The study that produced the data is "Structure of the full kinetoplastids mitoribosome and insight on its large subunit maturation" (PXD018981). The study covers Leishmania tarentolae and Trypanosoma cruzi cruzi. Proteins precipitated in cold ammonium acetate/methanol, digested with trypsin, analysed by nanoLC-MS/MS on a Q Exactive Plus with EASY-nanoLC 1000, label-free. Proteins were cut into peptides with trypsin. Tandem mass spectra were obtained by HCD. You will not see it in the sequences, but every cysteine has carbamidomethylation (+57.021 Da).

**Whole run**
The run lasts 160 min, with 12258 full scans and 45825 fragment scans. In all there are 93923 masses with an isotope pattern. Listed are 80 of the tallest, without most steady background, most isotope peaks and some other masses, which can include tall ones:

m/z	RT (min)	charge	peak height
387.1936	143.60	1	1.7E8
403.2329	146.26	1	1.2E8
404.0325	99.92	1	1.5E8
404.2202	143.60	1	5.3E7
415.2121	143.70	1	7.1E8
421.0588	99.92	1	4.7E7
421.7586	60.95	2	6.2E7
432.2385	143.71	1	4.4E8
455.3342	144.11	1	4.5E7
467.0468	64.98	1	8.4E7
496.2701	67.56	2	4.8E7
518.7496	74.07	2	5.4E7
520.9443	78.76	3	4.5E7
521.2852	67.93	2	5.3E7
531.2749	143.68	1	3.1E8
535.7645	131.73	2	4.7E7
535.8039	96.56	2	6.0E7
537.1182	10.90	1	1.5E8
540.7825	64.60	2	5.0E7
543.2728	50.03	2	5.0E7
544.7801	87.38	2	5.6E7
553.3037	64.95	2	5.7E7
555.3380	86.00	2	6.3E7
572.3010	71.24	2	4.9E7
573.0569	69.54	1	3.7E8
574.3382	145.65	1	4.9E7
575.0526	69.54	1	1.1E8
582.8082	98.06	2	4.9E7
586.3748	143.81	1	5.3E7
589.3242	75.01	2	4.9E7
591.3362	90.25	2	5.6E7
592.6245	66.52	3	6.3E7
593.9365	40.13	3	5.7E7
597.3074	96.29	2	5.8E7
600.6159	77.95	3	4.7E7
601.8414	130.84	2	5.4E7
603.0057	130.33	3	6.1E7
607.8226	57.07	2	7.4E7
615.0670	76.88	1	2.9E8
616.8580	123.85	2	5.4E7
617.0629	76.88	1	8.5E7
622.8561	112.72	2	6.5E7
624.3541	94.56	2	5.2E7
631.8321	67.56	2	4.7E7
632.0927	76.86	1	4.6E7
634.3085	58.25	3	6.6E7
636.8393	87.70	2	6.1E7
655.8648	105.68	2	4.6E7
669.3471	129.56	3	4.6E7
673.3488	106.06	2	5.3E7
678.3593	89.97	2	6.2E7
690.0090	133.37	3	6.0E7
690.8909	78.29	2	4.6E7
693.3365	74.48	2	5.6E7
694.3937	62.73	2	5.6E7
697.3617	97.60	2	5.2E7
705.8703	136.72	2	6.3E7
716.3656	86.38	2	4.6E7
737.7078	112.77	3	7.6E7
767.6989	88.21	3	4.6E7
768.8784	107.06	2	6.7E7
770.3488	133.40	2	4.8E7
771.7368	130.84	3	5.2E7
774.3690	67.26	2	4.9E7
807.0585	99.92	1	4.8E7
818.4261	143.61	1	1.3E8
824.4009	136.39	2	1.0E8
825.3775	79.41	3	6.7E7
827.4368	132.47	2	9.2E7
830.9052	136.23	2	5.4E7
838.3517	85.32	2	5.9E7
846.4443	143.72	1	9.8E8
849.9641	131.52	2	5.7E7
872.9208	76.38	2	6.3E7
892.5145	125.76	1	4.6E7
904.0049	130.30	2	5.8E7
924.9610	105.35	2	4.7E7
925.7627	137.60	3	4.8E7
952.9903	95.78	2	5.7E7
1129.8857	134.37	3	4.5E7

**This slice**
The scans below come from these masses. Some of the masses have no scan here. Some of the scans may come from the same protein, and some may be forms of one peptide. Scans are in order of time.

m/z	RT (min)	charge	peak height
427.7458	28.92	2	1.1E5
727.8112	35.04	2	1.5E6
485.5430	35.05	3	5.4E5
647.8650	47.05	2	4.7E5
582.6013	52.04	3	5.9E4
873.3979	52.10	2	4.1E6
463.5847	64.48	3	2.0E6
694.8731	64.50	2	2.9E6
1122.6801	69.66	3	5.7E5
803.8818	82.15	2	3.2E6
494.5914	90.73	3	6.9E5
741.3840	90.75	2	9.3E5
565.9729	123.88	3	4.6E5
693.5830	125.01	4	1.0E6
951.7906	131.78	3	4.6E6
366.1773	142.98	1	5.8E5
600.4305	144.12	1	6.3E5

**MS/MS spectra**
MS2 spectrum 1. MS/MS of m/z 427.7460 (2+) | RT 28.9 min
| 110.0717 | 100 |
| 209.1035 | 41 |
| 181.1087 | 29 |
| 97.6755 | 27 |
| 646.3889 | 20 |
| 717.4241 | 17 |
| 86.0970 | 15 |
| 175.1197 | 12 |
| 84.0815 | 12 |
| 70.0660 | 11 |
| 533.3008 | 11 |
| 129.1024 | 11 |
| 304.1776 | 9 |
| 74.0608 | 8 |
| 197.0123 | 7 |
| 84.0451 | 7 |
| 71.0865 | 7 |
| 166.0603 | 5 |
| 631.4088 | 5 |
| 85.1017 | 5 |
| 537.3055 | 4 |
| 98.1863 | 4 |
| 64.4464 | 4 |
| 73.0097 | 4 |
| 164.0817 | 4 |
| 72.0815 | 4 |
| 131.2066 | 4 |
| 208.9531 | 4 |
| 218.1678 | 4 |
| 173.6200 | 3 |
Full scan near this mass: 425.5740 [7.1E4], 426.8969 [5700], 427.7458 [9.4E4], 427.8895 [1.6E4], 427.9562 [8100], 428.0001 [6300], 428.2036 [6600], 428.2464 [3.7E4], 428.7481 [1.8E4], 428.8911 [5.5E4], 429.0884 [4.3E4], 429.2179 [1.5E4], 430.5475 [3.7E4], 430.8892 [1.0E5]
Assignment: HALASSLR
Chance of being right: 80%
Next best: none close
Source protein: Uncharacterized protein (LtaPh_0202800, A0A640K837), if the peptide is right
Matched peaks: 86.0970 (imm L/I); 110.0717 (imm H); 175.1197 (y1+); 181.1087 (a2+); 209.1035 (b2+); 304.1776 (b3-H2O+); 533.3008 (y5+); 646.3889 (y6+); 717.4241 (y7+)

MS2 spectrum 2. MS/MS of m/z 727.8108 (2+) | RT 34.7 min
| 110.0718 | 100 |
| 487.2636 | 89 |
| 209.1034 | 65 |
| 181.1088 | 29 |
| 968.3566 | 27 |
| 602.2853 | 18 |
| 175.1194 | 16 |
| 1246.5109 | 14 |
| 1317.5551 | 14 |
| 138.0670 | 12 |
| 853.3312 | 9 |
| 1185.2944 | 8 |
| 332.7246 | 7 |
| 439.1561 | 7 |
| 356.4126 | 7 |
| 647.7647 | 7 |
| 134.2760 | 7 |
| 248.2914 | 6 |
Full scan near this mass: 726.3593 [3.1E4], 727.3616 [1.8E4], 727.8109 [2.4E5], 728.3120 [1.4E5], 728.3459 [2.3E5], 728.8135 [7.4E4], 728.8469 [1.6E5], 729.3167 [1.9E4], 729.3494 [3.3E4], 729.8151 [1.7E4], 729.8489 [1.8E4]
Assignment: HADDEGIDDPQSR
Chance of being right: 99%
Next best: none close
Source protein: Uncharacterized protein (LtaPh_0202800, A0A640K837)
Matched peaks: 110.0718 (imm H); 175.1194 (y1+); 181.1088 (a2+); 209.1034 (b2+); 439.1561 (b4+); 487.2636 (y4+); 602.2853 (y5+); 853.3312 (b8+); 968.3566 (b9+); 1246.5109 (y11+); 1317.5551 (y12+)

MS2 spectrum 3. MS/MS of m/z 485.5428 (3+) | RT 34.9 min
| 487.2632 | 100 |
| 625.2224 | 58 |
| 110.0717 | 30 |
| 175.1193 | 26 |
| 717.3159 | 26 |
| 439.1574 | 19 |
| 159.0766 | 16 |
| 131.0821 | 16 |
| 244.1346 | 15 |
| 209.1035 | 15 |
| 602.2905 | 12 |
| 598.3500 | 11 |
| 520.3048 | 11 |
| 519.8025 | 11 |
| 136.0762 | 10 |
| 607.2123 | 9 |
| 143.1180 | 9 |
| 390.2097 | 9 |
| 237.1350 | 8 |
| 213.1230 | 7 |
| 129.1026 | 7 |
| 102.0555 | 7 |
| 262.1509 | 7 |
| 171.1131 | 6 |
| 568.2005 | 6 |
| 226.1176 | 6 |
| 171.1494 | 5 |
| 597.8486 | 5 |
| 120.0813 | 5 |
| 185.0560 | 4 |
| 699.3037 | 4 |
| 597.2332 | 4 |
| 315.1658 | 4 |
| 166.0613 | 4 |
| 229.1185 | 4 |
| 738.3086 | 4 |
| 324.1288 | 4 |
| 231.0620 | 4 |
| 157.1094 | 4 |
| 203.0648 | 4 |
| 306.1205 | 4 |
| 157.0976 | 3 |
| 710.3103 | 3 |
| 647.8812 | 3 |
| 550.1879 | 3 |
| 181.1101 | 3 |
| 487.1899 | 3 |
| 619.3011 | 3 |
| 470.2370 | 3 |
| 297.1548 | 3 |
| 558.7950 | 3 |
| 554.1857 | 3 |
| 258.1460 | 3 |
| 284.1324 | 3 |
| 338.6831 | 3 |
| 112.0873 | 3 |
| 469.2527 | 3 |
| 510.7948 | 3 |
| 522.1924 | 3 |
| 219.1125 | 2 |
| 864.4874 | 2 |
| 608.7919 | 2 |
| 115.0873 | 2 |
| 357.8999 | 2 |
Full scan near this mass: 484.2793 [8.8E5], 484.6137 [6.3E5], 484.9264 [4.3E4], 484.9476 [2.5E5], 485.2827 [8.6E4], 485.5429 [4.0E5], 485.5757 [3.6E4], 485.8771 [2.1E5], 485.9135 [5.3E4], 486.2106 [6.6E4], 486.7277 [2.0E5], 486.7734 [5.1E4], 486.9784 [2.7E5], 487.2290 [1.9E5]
The same neutral mass as scan 2, in a different charge state and at about the same time. The peaks in common include that scan's b2+, b4+, y1+, y4+ and y5+.
Assignment: HADDEGIDDPQSR
Chance of being right: 99%
Next best: none close
Source protein: Uncharacterized protein (LtaPh_0202800, A0A640K837)
Matched peaks: 102.0555 (imm E); 110.0717 (imm H); 112.0873 (imm R-NH3); 143.1180 (GI-CO internal); 157.1094 (y1-H2O+); 171.1131 (GI internal); 175.1193 (y1+); 181.1101 (a2+); 203.0648 (DD-CO internal); 209.1035 (b2+); 226.1176 (PQ internal); 229.1185 (ID internal); 231.0620 (DD internal); 244.1346 (y4++); 262.1509 (y2+); 306.1205 (b3-H2O+); 324.1288 (b3+); 390.2097 (y3+); 439.1574 (b4+); 469.2527 (y4-H2O+); 470.2370 (y4-NH3+); 487.2632 (y4+); 550.1879 (b5-H2O+); 568.2005 (b5+); 597.2332 (b11++); 602.2905 (y5+); 607.2123 (b6-H2O+); 625.2224 (b6+); 699.3037 (y6-H2O+); 710.3103 (a7+); 717.3159 (y6+); 738.3086 (b7+)

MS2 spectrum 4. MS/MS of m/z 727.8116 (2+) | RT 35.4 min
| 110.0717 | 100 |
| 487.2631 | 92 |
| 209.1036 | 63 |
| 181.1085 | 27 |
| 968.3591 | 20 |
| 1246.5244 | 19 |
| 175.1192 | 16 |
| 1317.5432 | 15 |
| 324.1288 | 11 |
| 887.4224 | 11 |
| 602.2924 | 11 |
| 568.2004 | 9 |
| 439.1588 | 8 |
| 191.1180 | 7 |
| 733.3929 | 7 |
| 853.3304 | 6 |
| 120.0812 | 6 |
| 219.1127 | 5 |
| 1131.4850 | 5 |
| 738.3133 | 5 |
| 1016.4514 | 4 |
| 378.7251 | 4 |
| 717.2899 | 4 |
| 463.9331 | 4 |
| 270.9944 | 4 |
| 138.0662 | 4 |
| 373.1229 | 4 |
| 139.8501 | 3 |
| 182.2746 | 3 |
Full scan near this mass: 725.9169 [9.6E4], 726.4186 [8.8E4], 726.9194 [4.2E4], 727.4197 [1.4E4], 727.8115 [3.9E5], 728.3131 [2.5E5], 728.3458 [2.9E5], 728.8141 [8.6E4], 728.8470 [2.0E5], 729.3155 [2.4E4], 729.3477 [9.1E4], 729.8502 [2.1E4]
Same precursor as scan 2. The peaks in common include that scan's b4+, b8+, b9+, y1+, y4+, y5+, y11+ and y12+.
Assignment: HADDEGIDDPQSR
Chance of being right: 99%
Next best: none close
Source protein: Uncharacterized protein (LtaPh_0202800, A0A640K837)
Matched peaks: 110.0717 (imm H); 175.1192 (y1+); 181.1085 (a2+); 209.1036 (b2+); 324.1288 (b3+); 439.1588 (b4+); 487.2631 (y4+); 568.2004 (b5+); 602.2924 (y5+); 738.3133 (b7+); 853.3304 (b8+); 887.4224 (y8+); 968.3591 (b9+); 1016.4514 (y9+); 1131.4850 (y10+); 1246.5244 (y11+); 1317.5432 (y12+)

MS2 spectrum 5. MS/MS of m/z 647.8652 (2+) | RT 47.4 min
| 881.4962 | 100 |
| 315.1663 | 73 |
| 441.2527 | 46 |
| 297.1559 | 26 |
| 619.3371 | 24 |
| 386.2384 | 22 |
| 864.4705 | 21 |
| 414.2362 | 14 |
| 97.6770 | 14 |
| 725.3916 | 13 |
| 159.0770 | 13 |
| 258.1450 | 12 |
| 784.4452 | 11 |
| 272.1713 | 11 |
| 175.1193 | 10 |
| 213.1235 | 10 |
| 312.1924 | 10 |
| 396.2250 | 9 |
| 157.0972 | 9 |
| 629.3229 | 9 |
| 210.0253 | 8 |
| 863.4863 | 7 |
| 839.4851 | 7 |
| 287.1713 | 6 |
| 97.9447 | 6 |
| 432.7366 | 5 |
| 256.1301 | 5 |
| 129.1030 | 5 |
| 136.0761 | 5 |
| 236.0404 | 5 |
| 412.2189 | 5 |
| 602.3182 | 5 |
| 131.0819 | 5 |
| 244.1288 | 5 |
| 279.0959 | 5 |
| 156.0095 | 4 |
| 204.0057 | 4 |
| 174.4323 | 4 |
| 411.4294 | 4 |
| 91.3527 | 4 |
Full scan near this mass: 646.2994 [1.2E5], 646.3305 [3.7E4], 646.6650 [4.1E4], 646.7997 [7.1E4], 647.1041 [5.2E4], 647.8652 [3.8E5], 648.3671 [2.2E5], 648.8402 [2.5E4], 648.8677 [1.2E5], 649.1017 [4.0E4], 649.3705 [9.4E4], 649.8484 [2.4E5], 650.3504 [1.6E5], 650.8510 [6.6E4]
Assignment: KDVRGPEAAVPR
Chance of being right: 45%
Next best: none close
Source protein: Mucin-associated surface protein (MASP) subgroup S084 (ECC02_010127, A0A7J6XSN6, Trypanosoma cruzi), if the peptide is right
Matched peaks: 175.1193 (y1+); 244.1288 (b2+); 272.1713 (y2+)

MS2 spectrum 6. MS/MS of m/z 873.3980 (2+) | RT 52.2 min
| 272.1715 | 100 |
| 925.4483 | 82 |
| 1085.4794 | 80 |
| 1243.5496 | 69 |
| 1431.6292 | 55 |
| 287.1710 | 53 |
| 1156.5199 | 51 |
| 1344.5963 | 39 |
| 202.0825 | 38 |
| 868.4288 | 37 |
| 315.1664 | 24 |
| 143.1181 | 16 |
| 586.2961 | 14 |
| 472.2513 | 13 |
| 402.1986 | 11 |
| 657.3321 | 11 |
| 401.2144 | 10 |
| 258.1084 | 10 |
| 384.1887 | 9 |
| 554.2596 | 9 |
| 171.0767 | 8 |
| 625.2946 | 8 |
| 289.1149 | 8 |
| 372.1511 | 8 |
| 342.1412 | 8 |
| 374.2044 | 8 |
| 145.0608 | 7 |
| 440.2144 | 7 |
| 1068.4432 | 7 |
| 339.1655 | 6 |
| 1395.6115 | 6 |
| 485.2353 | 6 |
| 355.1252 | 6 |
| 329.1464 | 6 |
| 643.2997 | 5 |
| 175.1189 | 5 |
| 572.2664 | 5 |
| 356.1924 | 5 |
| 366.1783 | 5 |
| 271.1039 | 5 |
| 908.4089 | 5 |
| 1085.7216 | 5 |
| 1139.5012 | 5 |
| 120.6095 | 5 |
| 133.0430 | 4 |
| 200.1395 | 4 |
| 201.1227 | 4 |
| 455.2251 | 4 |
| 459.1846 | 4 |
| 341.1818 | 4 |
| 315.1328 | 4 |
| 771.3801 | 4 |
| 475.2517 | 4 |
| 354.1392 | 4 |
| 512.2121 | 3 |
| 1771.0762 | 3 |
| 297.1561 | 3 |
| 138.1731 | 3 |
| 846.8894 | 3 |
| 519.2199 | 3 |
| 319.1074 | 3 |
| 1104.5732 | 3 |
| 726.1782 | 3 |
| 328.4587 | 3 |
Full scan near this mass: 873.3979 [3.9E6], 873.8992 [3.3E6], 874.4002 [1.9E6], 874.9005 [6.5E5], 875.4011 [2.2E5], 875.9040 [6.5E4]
Assignment: SGGISTSACGPNANAEPR
Chance of being right: 99%
Next best: none close
Source protein: Uncharacterized protein (LtaPh_0202800, A0A640K837)
Matched peaks: 133.0430 (imm C(cam)); 145.0608 (b2+); 175.1189 (y1+); 201.1227 (IS internal); 202.0825 (b3+); 272.1715 (y2+); 287.1710 (a4+); 297.1561 (b4-H2O+); 315.1328 (NAE internal); 315.1664 (b4+); 319.1074 (SAC internal); 374.2044 (a5+); 384.1887 (b5-H2O+); 401.2144 (y3+); 402.1986 (b5+); 455.2251 (y4-NH3+); 472.2513 (y4+); 485.2353 (b6-H2O+); 572.2664 (b7-H2O+); 586.2961 (y5+); 643.2997 (b8-H2O+); 657.3321 (y6+); 771.3801 (y7+); 868.4288 (y8+); 925.4483 (y9+); 1085.4794 (y10+); 1156.5199 (y11+); 1243.5496 (y12+); 1344.5963 (y13+); 1431.6292 (y14+)

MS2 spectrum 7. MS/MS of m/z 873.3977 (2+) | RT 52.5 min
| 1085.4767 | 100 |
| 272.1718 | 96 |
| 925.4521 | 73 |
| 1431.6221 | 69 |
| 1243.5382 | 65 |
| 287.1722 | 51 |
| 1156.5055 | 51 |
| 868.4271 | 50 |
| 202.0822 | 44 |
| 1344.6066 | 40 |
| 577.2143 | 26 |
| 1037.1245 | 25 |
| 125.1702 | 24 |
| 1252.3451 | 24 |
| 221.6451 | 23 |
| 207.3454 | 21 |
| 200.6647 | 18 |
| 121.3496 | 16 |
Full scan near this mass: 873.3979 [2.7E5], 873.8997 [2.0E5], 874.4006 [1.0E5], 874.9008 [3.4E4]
Same precursor as scan 6 and at about the same time. Recurring here: that scan's y2+, y8+, y9+, y10+, y11+, y12+, y13+ and y14+.
Assignment: SGGISTSACGPNANAEPR
Chance of being right: 99%
Next best: none close
Source protein: Uncharacterized protein (LtaPh_0202800, A0A640K837)
Matched peaks: 202.0822 (b3+); 272.1718 (y2+); 868.4271 (y8+); 925.4521 (y9+); 1085.4767 (y10+); 1156.5055 (y11+); 1243.5382 (y12+); 1344.6066 (y13+); 1431.6221 (y14+)

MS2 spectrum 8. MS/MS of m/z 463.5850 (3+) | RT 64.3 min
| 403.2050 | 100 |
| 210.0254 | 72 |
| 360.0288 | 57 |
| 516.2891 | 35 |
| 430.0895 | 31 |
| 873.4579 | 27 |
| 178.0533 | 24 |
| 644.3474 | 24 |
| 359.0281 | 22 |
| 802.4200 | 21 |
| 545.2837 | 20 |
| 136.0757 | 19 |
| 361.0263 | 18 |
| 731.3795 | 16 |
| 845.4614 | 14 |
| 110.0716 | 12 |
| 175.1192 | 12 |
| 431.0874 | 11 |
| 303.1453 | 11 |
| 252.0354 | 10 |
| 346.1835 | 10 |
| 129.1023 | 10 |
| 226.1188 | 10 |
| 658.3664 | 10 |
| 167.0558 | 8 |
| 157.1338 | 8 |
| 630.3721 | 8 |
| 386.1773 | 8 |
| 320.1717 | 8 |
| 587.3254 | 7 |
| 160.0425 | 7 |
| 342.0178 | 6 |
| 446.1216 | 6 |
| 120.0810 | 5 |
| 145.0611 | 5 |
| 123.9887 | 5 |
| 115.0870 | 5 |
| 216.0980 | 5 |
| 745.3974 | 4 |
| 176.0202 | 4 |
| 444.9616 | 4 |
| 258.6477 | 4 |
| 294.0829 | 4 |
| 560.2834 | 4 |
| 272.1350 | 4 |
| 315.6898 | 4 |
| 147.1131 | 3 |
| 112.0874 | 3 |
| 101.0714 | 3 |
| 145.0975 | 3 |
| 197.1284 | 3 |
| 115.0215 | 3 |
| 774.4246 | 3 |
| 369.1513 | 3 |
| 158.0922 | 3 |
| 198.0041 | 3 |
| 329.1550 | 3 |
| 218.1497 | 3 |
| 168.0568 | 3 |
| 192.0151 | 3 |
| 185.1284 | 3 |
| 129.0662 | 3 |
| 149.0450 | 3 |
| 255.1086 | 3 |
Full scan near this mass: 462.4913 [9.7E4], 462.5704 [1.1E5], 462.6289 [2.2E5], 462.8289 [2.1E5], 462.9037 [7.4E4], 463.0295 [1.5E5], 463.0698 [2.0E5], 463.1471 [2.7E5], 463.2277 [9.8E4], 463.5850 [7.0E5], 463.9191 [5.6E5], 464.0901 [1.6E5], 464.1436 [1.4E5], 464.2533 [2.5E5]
Assignment: YRPQLSGALGGNR
Chance of being right: 99%
Next best: none close
Source protein: Uncharacterized protein (LtaPh_0202800, A0A640K837)
Matched peaks: 101.0714 (imm Q); 112.0874 (imm R-NH3); 129.0662 (GA internal); 136.0757 (imm Y); 145.0611 (SG internal); 157.1338 (AL-CO internal); 158.0922 (y1-NH3+); 175.1192 (y1+); 185.1284 (AL internal); 216.0980 (SGA internal); 226.1188 (PQ internal); 258.6477 (y5++); 272.1350 (y2-NH3+); 303.1453 (b2-NH3+); 320.1717 (b2+); 329.1550 (y3-NH3+); 346.1835 (y3+); 386.1773 (y4-NH3+); 403.2050 (y4+); 516.2891 (y5+); 545.2837 (b4+); 587.3254 (y6+); 630.3721 (a5+); 644.3474 (y7+); 658.3664 (b5+); 731.3795 (y8+); 745.3974 (b6+); 774.4246 (a7+); 802.4200 (b7+); 845.4614 (a8+); 873.4579 (b8+)

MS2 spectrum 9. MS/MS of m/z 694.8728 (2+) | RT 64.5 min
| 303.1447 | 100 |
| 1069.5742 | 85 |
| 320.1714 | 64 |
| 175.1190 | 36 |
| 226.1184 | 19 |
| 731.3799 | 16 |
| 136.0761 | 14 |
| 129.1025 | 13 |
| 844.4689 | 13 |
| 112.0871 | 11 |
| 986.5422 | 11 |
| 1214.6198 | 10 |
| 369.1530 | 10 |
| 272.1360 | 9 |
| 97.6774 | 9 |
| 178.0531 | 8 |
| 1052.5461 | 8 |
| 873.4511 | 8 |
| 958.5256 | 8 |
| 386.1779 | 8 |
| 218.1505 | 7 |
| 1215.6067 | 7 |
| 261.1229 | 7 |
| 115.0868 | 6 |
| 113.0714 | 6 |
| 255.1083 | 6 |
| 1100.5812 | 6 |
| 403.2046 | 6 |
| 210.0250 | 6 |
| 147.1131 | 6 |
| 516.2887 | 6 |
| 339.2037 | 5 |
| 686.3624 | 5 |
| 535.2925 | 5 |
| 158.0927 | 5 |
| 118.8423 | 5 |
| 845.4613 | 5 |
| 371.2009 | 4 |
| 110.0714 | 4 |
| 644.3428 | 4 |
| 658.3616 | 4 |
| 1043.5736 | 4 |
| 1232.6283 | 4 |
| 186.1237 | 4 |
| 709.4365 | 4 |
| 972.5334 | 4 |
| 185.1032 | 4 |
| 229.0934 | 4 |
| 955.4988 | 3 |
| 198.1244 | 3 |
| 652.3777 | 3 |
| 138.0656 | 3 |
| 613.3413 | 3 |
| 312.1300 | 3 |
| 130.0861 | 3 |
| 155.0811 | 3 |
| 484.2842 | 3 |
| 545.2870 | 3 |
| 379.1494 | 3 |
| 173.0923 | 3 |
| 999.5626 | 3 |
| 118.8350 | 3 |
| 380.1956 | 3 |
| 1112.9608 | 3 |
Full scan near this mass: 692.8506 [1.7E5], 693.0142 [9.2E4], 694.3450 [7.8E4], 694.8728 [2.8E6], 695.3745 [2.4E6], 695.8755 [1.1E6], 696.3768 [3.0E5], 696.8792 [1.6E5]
The same neutral mass as scan 8, at another charge and at about the same time. The peaks in common include scan 8's b4+, b5+, b8+, y1+, y4+, y5+, y7+ and y8+.
Assignment: YRPQLSGALGGNR
Chance of being right: 99%
Next best: none close
Source protein: Uncharacterized protein (LtaPh_0202800, A0A640K837)
Matched peaks: 112.0871 (imm R-NH3); 136.0761 (imm Y); 158.0927 (y1-NH3+); 175.1190 (y1+); 198.1244 (PQ-CO internal); 226.1184 (PQ internal); 229.0934 (GGN internal); 272.1360 (y2-NH3+); 303.1447 (b2-NH3+); 320.1714 (b2+); 339.2037 (PQL internal); 386.1779 (y4-NH3+); 403.2046 (y4+); 516.2887 (y5+); 535.2925 (y11++); 545.2870 (b4+); 613.3413 (y12++); 644.3428 (y7+); 658.3616 (b5+); 686.3624 (precursor-NH3++); 731.3799 (y8+); 844.4689 (y9+); 845.4613 (a8+); 873.4511 (b8+); 955.4988 (y10-NH3+); 972.5334 (y10+); 986.5422 (b9+); 1043.5736 (b10+); 1052.5461 (y11-NH3+); 1069.5742 (y11+); 1100.5812 (b11+); 1214.6198 (b12+)

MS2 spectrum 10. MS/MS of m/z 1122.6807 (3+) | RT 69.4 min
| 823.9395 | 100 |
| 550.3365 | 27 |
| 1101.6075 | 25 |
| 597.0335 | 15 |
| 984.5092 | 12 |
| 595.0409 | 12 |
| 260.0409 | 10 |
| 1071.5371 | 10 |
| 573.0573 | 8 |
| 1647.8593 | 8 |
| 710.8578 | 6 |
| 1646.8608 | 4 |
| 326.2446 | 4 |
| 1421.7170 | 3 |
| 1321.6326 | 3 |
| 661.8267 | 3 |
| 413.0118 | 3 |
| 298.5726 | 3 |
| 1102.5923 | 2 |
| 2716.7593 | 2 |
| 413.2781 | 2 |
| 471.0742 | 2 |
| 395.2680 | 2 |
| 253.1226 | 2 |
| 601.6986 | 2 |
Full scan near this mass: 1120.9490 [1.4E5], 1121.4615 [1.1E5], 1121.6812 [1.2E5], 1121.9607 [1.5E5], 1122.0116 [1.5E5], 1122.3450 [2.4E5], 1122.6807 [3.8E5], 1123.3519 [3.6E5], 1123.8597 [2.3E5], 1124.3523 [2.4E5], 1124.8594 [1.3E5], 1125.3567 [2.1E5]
Assignment: unknown

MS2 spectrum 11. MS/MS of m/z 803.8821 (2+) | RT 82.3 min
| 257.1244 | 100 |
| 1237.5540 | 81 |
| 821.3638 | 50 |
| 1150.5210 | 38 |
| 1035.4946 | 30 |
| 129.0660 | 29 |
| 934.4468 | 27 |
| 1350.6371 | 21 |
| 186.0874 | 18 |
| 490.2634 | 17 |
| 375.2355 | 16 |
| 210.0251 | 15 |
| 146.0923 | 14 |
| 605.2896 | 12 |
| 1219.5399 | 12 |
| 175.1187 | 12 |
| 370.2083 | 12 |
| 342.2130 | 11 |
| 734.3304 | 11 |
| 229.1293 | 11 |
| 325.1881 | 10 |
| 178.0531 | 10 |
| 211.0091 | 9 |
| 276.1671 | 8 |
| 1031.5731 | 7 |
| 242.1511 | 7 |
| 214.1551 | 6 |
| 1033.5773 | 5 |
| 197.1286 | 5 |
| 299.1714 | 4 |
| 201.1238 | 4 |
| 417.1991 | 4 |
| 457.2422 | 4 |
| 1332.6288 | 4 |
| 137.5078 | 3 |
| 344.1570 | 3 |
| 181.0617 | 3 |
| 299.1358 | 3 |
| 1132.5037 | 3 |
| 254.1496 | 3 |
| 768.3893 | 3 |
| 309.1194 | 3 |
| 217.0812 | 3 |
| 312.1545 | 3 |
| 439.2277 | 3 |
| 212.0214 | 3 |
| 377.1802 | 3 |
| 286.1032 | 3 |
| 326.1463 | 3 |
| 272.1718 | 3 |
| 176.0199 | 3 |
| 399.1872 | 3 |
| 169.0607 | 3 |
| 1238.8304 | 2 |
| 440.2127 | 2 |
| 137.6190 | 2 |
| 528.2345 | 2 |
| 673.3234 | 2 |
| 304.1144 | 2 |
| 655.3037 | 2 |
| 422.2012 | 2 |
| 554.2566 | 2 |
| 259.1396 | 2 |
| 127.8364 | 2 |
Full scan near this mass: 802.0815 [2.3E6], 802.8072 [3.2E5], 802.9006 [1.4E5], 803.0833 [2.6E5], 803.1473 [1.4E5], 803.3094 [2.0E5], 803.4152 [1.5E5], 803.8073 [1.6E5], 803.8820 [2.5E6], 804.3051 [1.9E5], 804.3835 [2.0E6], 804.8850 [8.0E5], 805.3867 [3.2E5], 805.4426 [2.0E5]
Assignment: AGQLSDTLSEDDVTR
Chance of being right: 99%
Next best: none close
Source protein: Uncharacterized protein (LtaPh_0202800, A0A640K837)
Matched peaks: 129.0660 (b2+); 175.1187 (y1+); 186.0874 (GQ internal); 201.1238 (LS internal); 214.1551 (QL-CO internal); 217.0812 (DT internal); 229.1293 (a3+); 242.1511 (QL internal); 257.1244 (b3+); 259.1396 (y2-NH3+); 276.1671 (y2+); 286.1032 (SDT-H2O internal); 299.1714 (GQL internal); 304.1144 (SDT internal); 342.2130 (a4+); 370.2083 (b4+); 375.2355 (y3+); 417.1991 (LSDT internal); 439.2277 (b5-H2O+); 440.2127 (b5-NH3+); 457.2422 (b5+); 490.2634 (y4+); 554.2566 (b6-H2O+); 605.2896 (y5+); 655.3037 (b7-H2O+); 734.3304 (y6+); 768.3893 (b8-H2O+); 821.3638 (y7+); 934.4468 (y8+); 1035.4946 (y9+); 1132.5037 (y10-H2O+); 1150.5210 (y10+); 1219.5399 (y11-H2O+); 1237.5540 (y11+); 1332.6288 (y12-H2O+); 1350.6371 (y12+)

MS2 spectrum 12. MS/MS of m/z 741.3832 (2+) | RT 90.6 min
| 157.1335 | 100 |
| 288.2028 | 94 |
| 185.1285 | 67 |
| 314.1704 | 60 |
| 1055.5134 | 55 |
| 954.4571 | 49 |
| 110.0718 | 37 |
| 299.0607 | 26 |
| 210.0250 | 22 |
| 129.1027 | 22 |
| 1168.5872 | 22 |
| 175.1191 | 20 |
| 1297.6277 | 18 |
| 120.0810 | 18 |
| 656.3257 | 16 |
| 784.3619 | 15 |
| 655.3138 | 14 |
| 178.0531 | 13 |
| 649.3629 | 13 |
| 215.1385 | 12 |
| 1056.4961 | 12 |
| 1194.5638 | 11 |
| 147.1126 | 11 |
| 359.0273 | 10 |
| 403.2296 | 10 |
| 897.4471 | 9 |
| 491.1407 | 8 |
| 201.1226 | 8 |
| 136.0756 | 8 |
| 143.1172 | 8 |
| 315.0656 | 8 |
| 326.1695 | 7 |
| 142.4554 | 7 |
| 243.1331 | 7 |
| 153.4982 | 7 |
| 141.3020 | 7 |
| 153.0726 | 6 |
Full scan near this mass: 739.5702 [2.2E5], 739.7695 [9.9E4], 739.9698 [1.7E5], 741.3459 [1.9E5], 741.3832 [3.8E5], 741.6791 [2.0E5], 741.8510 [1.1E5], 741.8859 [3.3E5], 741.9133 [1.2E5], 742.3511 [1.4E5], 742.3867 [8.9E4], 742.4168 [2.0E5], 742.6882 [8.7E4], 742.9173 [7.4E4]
Assignment: AIELTGIEHDDLR
Chance of being right: 99%
Next best: none close
Source protein: Uncharacterized protein (LtaPh_0202800, A0A640K837)
Matched peaks: 110.0718 (imm H); 157.1335 (a2+); 175.1191 (y1+); 185.1285 (b2+); 215.1385 (LT internal); 243.1331 (IE internal); 288.2028 (y2+); 314.1704 (b3+); 403.2296 (y3+); 655.3138 (y5+); 784.3619 (y6+); 897.4471 (y7+); 954.4571 (y8+); 1055.5134 (y9+); 1168.5872 (y10+); 1194.5638 (b11+); 1297.6277 (y11+)

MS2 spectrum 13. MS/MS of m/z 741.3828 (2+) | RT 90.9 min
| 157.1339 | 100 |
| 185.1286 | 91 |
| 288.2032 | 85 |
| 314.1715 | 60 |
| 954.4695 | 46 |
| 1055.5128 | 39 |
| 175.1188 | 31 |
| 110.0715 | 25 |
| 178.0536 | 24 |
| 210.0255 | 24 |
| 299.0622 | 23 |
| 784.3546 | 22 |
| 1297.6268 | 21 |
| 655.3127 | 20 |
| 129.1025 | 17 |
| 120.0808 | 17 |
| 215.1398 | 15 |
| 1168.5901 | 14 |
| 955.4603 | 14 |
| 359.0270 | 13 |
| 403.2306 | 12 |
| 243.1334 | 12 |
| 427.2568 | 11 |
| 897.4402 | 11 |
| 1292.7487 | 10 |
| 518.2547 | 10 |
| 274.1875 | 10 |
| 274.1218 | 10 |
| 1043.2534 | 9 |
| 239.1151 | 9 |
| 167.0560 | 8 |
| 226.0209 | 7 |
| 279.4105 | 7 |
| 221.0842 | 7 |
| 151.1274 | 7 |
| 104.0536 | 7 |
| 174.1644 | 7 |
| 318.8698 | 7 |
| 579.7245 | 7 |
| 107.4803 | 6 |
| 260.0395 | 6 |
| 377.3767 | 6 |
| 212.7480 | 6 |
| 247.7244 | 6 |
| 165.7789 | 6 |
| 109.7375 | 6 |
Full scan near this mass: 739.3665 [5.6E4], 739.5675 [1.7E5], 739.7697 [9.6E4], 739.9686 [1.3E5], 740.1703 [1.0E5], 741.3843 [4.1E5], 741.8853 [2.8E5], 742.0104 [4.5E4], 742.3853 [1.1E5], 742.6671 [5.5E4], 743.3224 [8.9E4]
The same precursor as scan 12 and at about the same time. Shared peaks include scan 12's y3+, y5+, y6+, y7+, y8+, y9+, y10+ and y11+.
Assignment: AIELTGIEHDDLR
Chance of being right: 99%
Next best: none close
Source protein: Uncharacterized protein (LtaPh_0202800, A0A640K837)
Matched peaks: 110.0715 (imm H); 157.1339 (a2+); 175.1188 (y1+); 185.1286 (b2+); 215.1398 (LT internal); 243.1334 (IE internal); 288.2032 (y2+); 314.1715 (b3+); 403.2306 (y3+); 427.2568 (b4+); 518.2547 (y4+); 655.3127 (y5+); 784.3546 (y6+); 897.4402 (y7+); 954.4695 (y8+); 1055.5128 (y9+); 1168.5901 (y10+); 1297.6268 (y11+)

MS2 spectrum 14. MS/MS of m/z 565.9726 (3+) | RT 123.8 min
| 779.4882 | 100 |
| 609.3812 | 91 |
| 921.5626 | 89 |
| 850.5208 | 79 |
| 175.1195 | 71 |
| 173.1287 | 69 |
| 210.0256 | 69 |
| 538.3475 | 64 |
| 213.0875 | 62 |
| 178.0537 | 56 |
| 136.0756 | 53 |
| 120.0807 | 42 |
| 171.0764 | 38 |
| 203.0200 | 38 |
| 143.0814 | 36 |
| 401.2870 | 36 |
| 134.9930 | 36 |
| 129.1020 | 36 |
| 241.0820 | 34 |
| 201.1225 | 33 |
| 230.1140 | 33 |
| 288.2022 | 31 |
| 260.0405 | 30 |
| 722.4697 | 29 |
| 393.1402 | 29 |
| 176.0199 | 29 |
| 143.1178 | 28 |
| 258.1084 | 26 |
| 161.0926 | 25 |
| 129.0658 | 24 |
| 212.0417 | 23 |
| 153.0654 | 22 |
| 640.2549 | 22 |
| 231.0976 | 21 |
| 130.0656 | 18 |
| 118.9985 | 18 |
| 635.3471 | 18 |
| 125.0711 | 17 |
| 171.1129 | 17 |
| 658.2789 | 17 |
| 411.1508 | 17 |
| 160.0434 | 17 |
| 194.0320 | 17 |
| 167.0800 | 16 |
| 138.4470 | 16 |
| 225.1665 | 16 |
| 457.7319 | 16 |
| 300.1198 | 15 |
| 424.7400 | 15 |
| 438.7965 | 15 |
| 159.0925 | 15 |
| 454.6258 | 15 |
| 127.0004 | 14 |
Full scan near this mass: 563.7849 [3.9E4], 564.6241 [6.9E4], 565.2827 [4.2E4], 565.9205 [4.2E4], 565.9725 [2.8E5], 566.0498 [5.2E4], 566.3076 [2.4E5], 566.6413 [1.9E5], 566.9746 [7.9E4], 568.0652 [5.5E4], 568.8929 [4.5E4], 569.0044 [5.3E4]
Assignment: QESTETVAAGIAHLLR
Chance of being right: 99%
Next best: none close
Source protein: Uncharacterized protein (LtaPh_0202800, A0A640K837)
Matched peaks: 175.1195 (y1+); 230.1140 (a2+); 241.0820 (b2-NH3+); 258.1084 (b2+); 288.2022 (y2+); 401.2870 (y3+); 538.3475 (y4+); 609.3812 (y5+); 658.2789 (b6-H2O+); 722.4697 (y6+); 779.4882 (y7+); 850.5208 (y8+); 921.5626 (y9+)

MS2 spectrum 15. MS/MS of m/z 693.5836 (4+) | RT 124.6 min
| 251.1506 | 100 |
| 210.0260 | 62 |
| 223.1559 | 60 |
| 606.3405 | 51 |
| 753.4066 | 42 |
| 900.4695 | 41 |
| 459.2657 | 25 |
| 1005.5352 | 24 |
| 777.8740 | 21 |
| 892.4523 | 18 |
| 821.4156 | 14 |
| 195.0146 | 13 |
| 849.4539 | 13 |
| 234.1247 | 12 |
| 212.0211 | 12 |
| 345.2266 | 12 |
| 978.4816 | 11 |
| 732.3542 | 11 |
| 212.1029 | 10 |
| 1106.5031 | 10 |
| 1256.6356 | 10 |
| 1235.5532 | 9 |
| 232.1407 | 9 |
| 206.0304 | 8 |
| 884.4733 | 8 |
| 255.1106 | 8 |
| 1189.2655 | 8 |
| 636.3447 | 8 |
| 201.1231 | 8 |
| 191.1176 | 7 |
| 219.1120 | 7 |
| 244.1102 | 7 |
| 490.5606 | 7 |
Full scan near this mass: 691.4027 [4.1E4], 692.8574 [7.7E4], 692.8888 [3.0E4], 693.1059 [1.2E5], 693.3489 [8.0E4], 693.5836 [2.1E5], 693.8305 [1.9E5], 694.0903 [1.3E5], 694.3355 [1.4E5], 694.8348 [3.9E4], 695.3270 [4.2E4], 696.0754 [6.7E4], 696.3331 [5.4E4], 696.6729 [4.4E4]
Assignment: unidentified

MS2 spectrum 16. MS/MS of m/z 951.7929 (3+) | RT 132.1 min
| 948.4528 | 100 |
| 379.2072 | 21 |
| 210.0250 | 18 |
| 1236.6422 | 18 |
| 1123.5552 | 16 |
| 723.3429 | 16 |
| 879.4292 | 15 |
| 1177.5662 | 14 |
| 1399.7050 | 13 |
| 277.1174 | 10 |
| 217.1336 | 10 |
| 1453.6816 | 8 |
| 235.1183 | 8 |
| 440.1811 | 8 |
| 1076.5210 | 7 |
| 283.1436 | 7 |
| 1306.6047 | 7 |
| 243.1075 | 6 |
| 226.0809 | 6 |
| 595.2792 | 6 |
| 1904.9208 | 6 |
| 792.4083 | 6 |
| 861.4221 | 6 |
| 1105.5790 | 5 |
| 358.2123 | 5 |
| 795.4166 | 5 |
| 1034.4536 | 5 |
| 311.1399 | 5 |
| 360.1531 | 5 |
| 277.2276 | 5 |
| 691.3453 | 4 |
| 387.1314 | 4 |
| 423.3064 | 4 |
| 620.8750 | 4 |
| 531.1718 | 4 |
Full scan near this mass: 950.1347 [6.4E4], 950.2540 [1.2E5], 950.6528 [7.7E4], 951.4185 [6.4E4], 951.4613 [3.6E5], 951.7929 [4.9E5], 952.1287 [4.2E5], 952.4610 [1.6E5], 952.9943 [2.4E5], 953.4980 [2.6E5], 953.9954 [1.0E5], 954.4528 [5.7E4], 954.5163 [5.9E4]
Assignment: HPQQSLTSPFLYFETQPQGATDGFR selected as M+1
Chance of being right: 99%
Next best: none close
Source protein: Uncharacterized protein (LtaPh_0202800, A0A640K837)
Matched peaks: 235.1183 (b2+); 277.1174 (FE internal); 283.1436 (YF-CO internal); 311.1399 (YF internal); 358.2123 (PFL internal); 379.2072 (y3+); 440.1811 (YFE internal); 595.2792 (y5+); 691.3453 (b6+); 723.3429 (y7+); 792.4083 (b7+); 861.4221 (b8-H2O+); 879.4292 (b8+); 948.4528 (y9+); 1076.5210 (y10+); 1123.5552 (b10+); 1177.5662 (y11+); 1236.6422 (b11+); 1306.6047 (y12+); 1399.7050 (b12+); 1453.6816 (y13+); 1904.9208 (b16+)

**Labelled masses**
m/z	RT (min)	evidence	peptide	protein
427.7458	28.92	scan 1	HALASSLR (uncertain)	Uncharacterized protein (A0A640K837), if the peptide is right
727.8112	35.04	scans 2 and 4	HADDEGIDDPQSR	Uncharacterized protein (A0A640K837)
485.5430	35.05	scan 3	HADDEGIDDPQSR	Uncharacterized protein (A0A640K837)
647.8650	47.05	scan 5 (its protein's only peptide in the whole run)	KDVRGPEAAVPR (only a guess)	Mucin-associated surface protein (MASP) subgroup S084 (A0A7J6XSN6), if the peptide is right (rests on one peptide)
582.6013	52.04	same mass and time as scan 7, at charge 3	SGGISTSACGPNANAEPR	Uncharacterized protein (A0A640K837)
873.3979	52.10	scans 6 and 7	SGGISTSACGPNANAEPR	Uncharacterized protein (A0A640K837)
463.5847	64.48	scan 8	YRPQLSGALGGNR	Uncharacterized protein (A0A640K837)
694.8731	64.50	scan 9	YRPQLSGALGGNR	Uncharacterized protein (A0A640K837)
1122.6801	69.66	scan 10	not assigned	-
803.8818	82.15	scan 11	AGQLSDTLSEDDVTR	Uncharacterized protein (A0A640K837)
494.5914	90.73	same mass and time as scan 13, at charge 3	AIELTGIEHDDLR	Uncharacterized protein (A0A640K837)
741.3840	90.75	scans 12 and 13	AIELTGIEHDDLR	Uncharacterized protein (A0A640K837)
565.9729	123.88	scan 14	QESTETVAAGIAHLLR	Uncharacterized protein (A0A640K837)
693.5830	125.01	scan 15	not assigned	-
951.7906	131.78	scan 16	HPQQSLTSPFLYFETQPQGATDGFR selected as M+1	Uncharacterized protein (A0A640K837)
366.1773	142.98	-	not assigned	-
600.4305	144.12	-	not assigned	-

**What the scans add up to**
- Scans 2, 3, 4, 6, 7, 8, 9, 11, 12, 13, 14 and 16: 7 peptides of Uncharacterized protein (LtaPh_0202800, A0A640K837). These scans cover residues 711-735, 768-780, 816-831, 902-919, 976-988, 1027-1041 and 1045-1057 of its 1077 residues. Scan 1 may belong here too.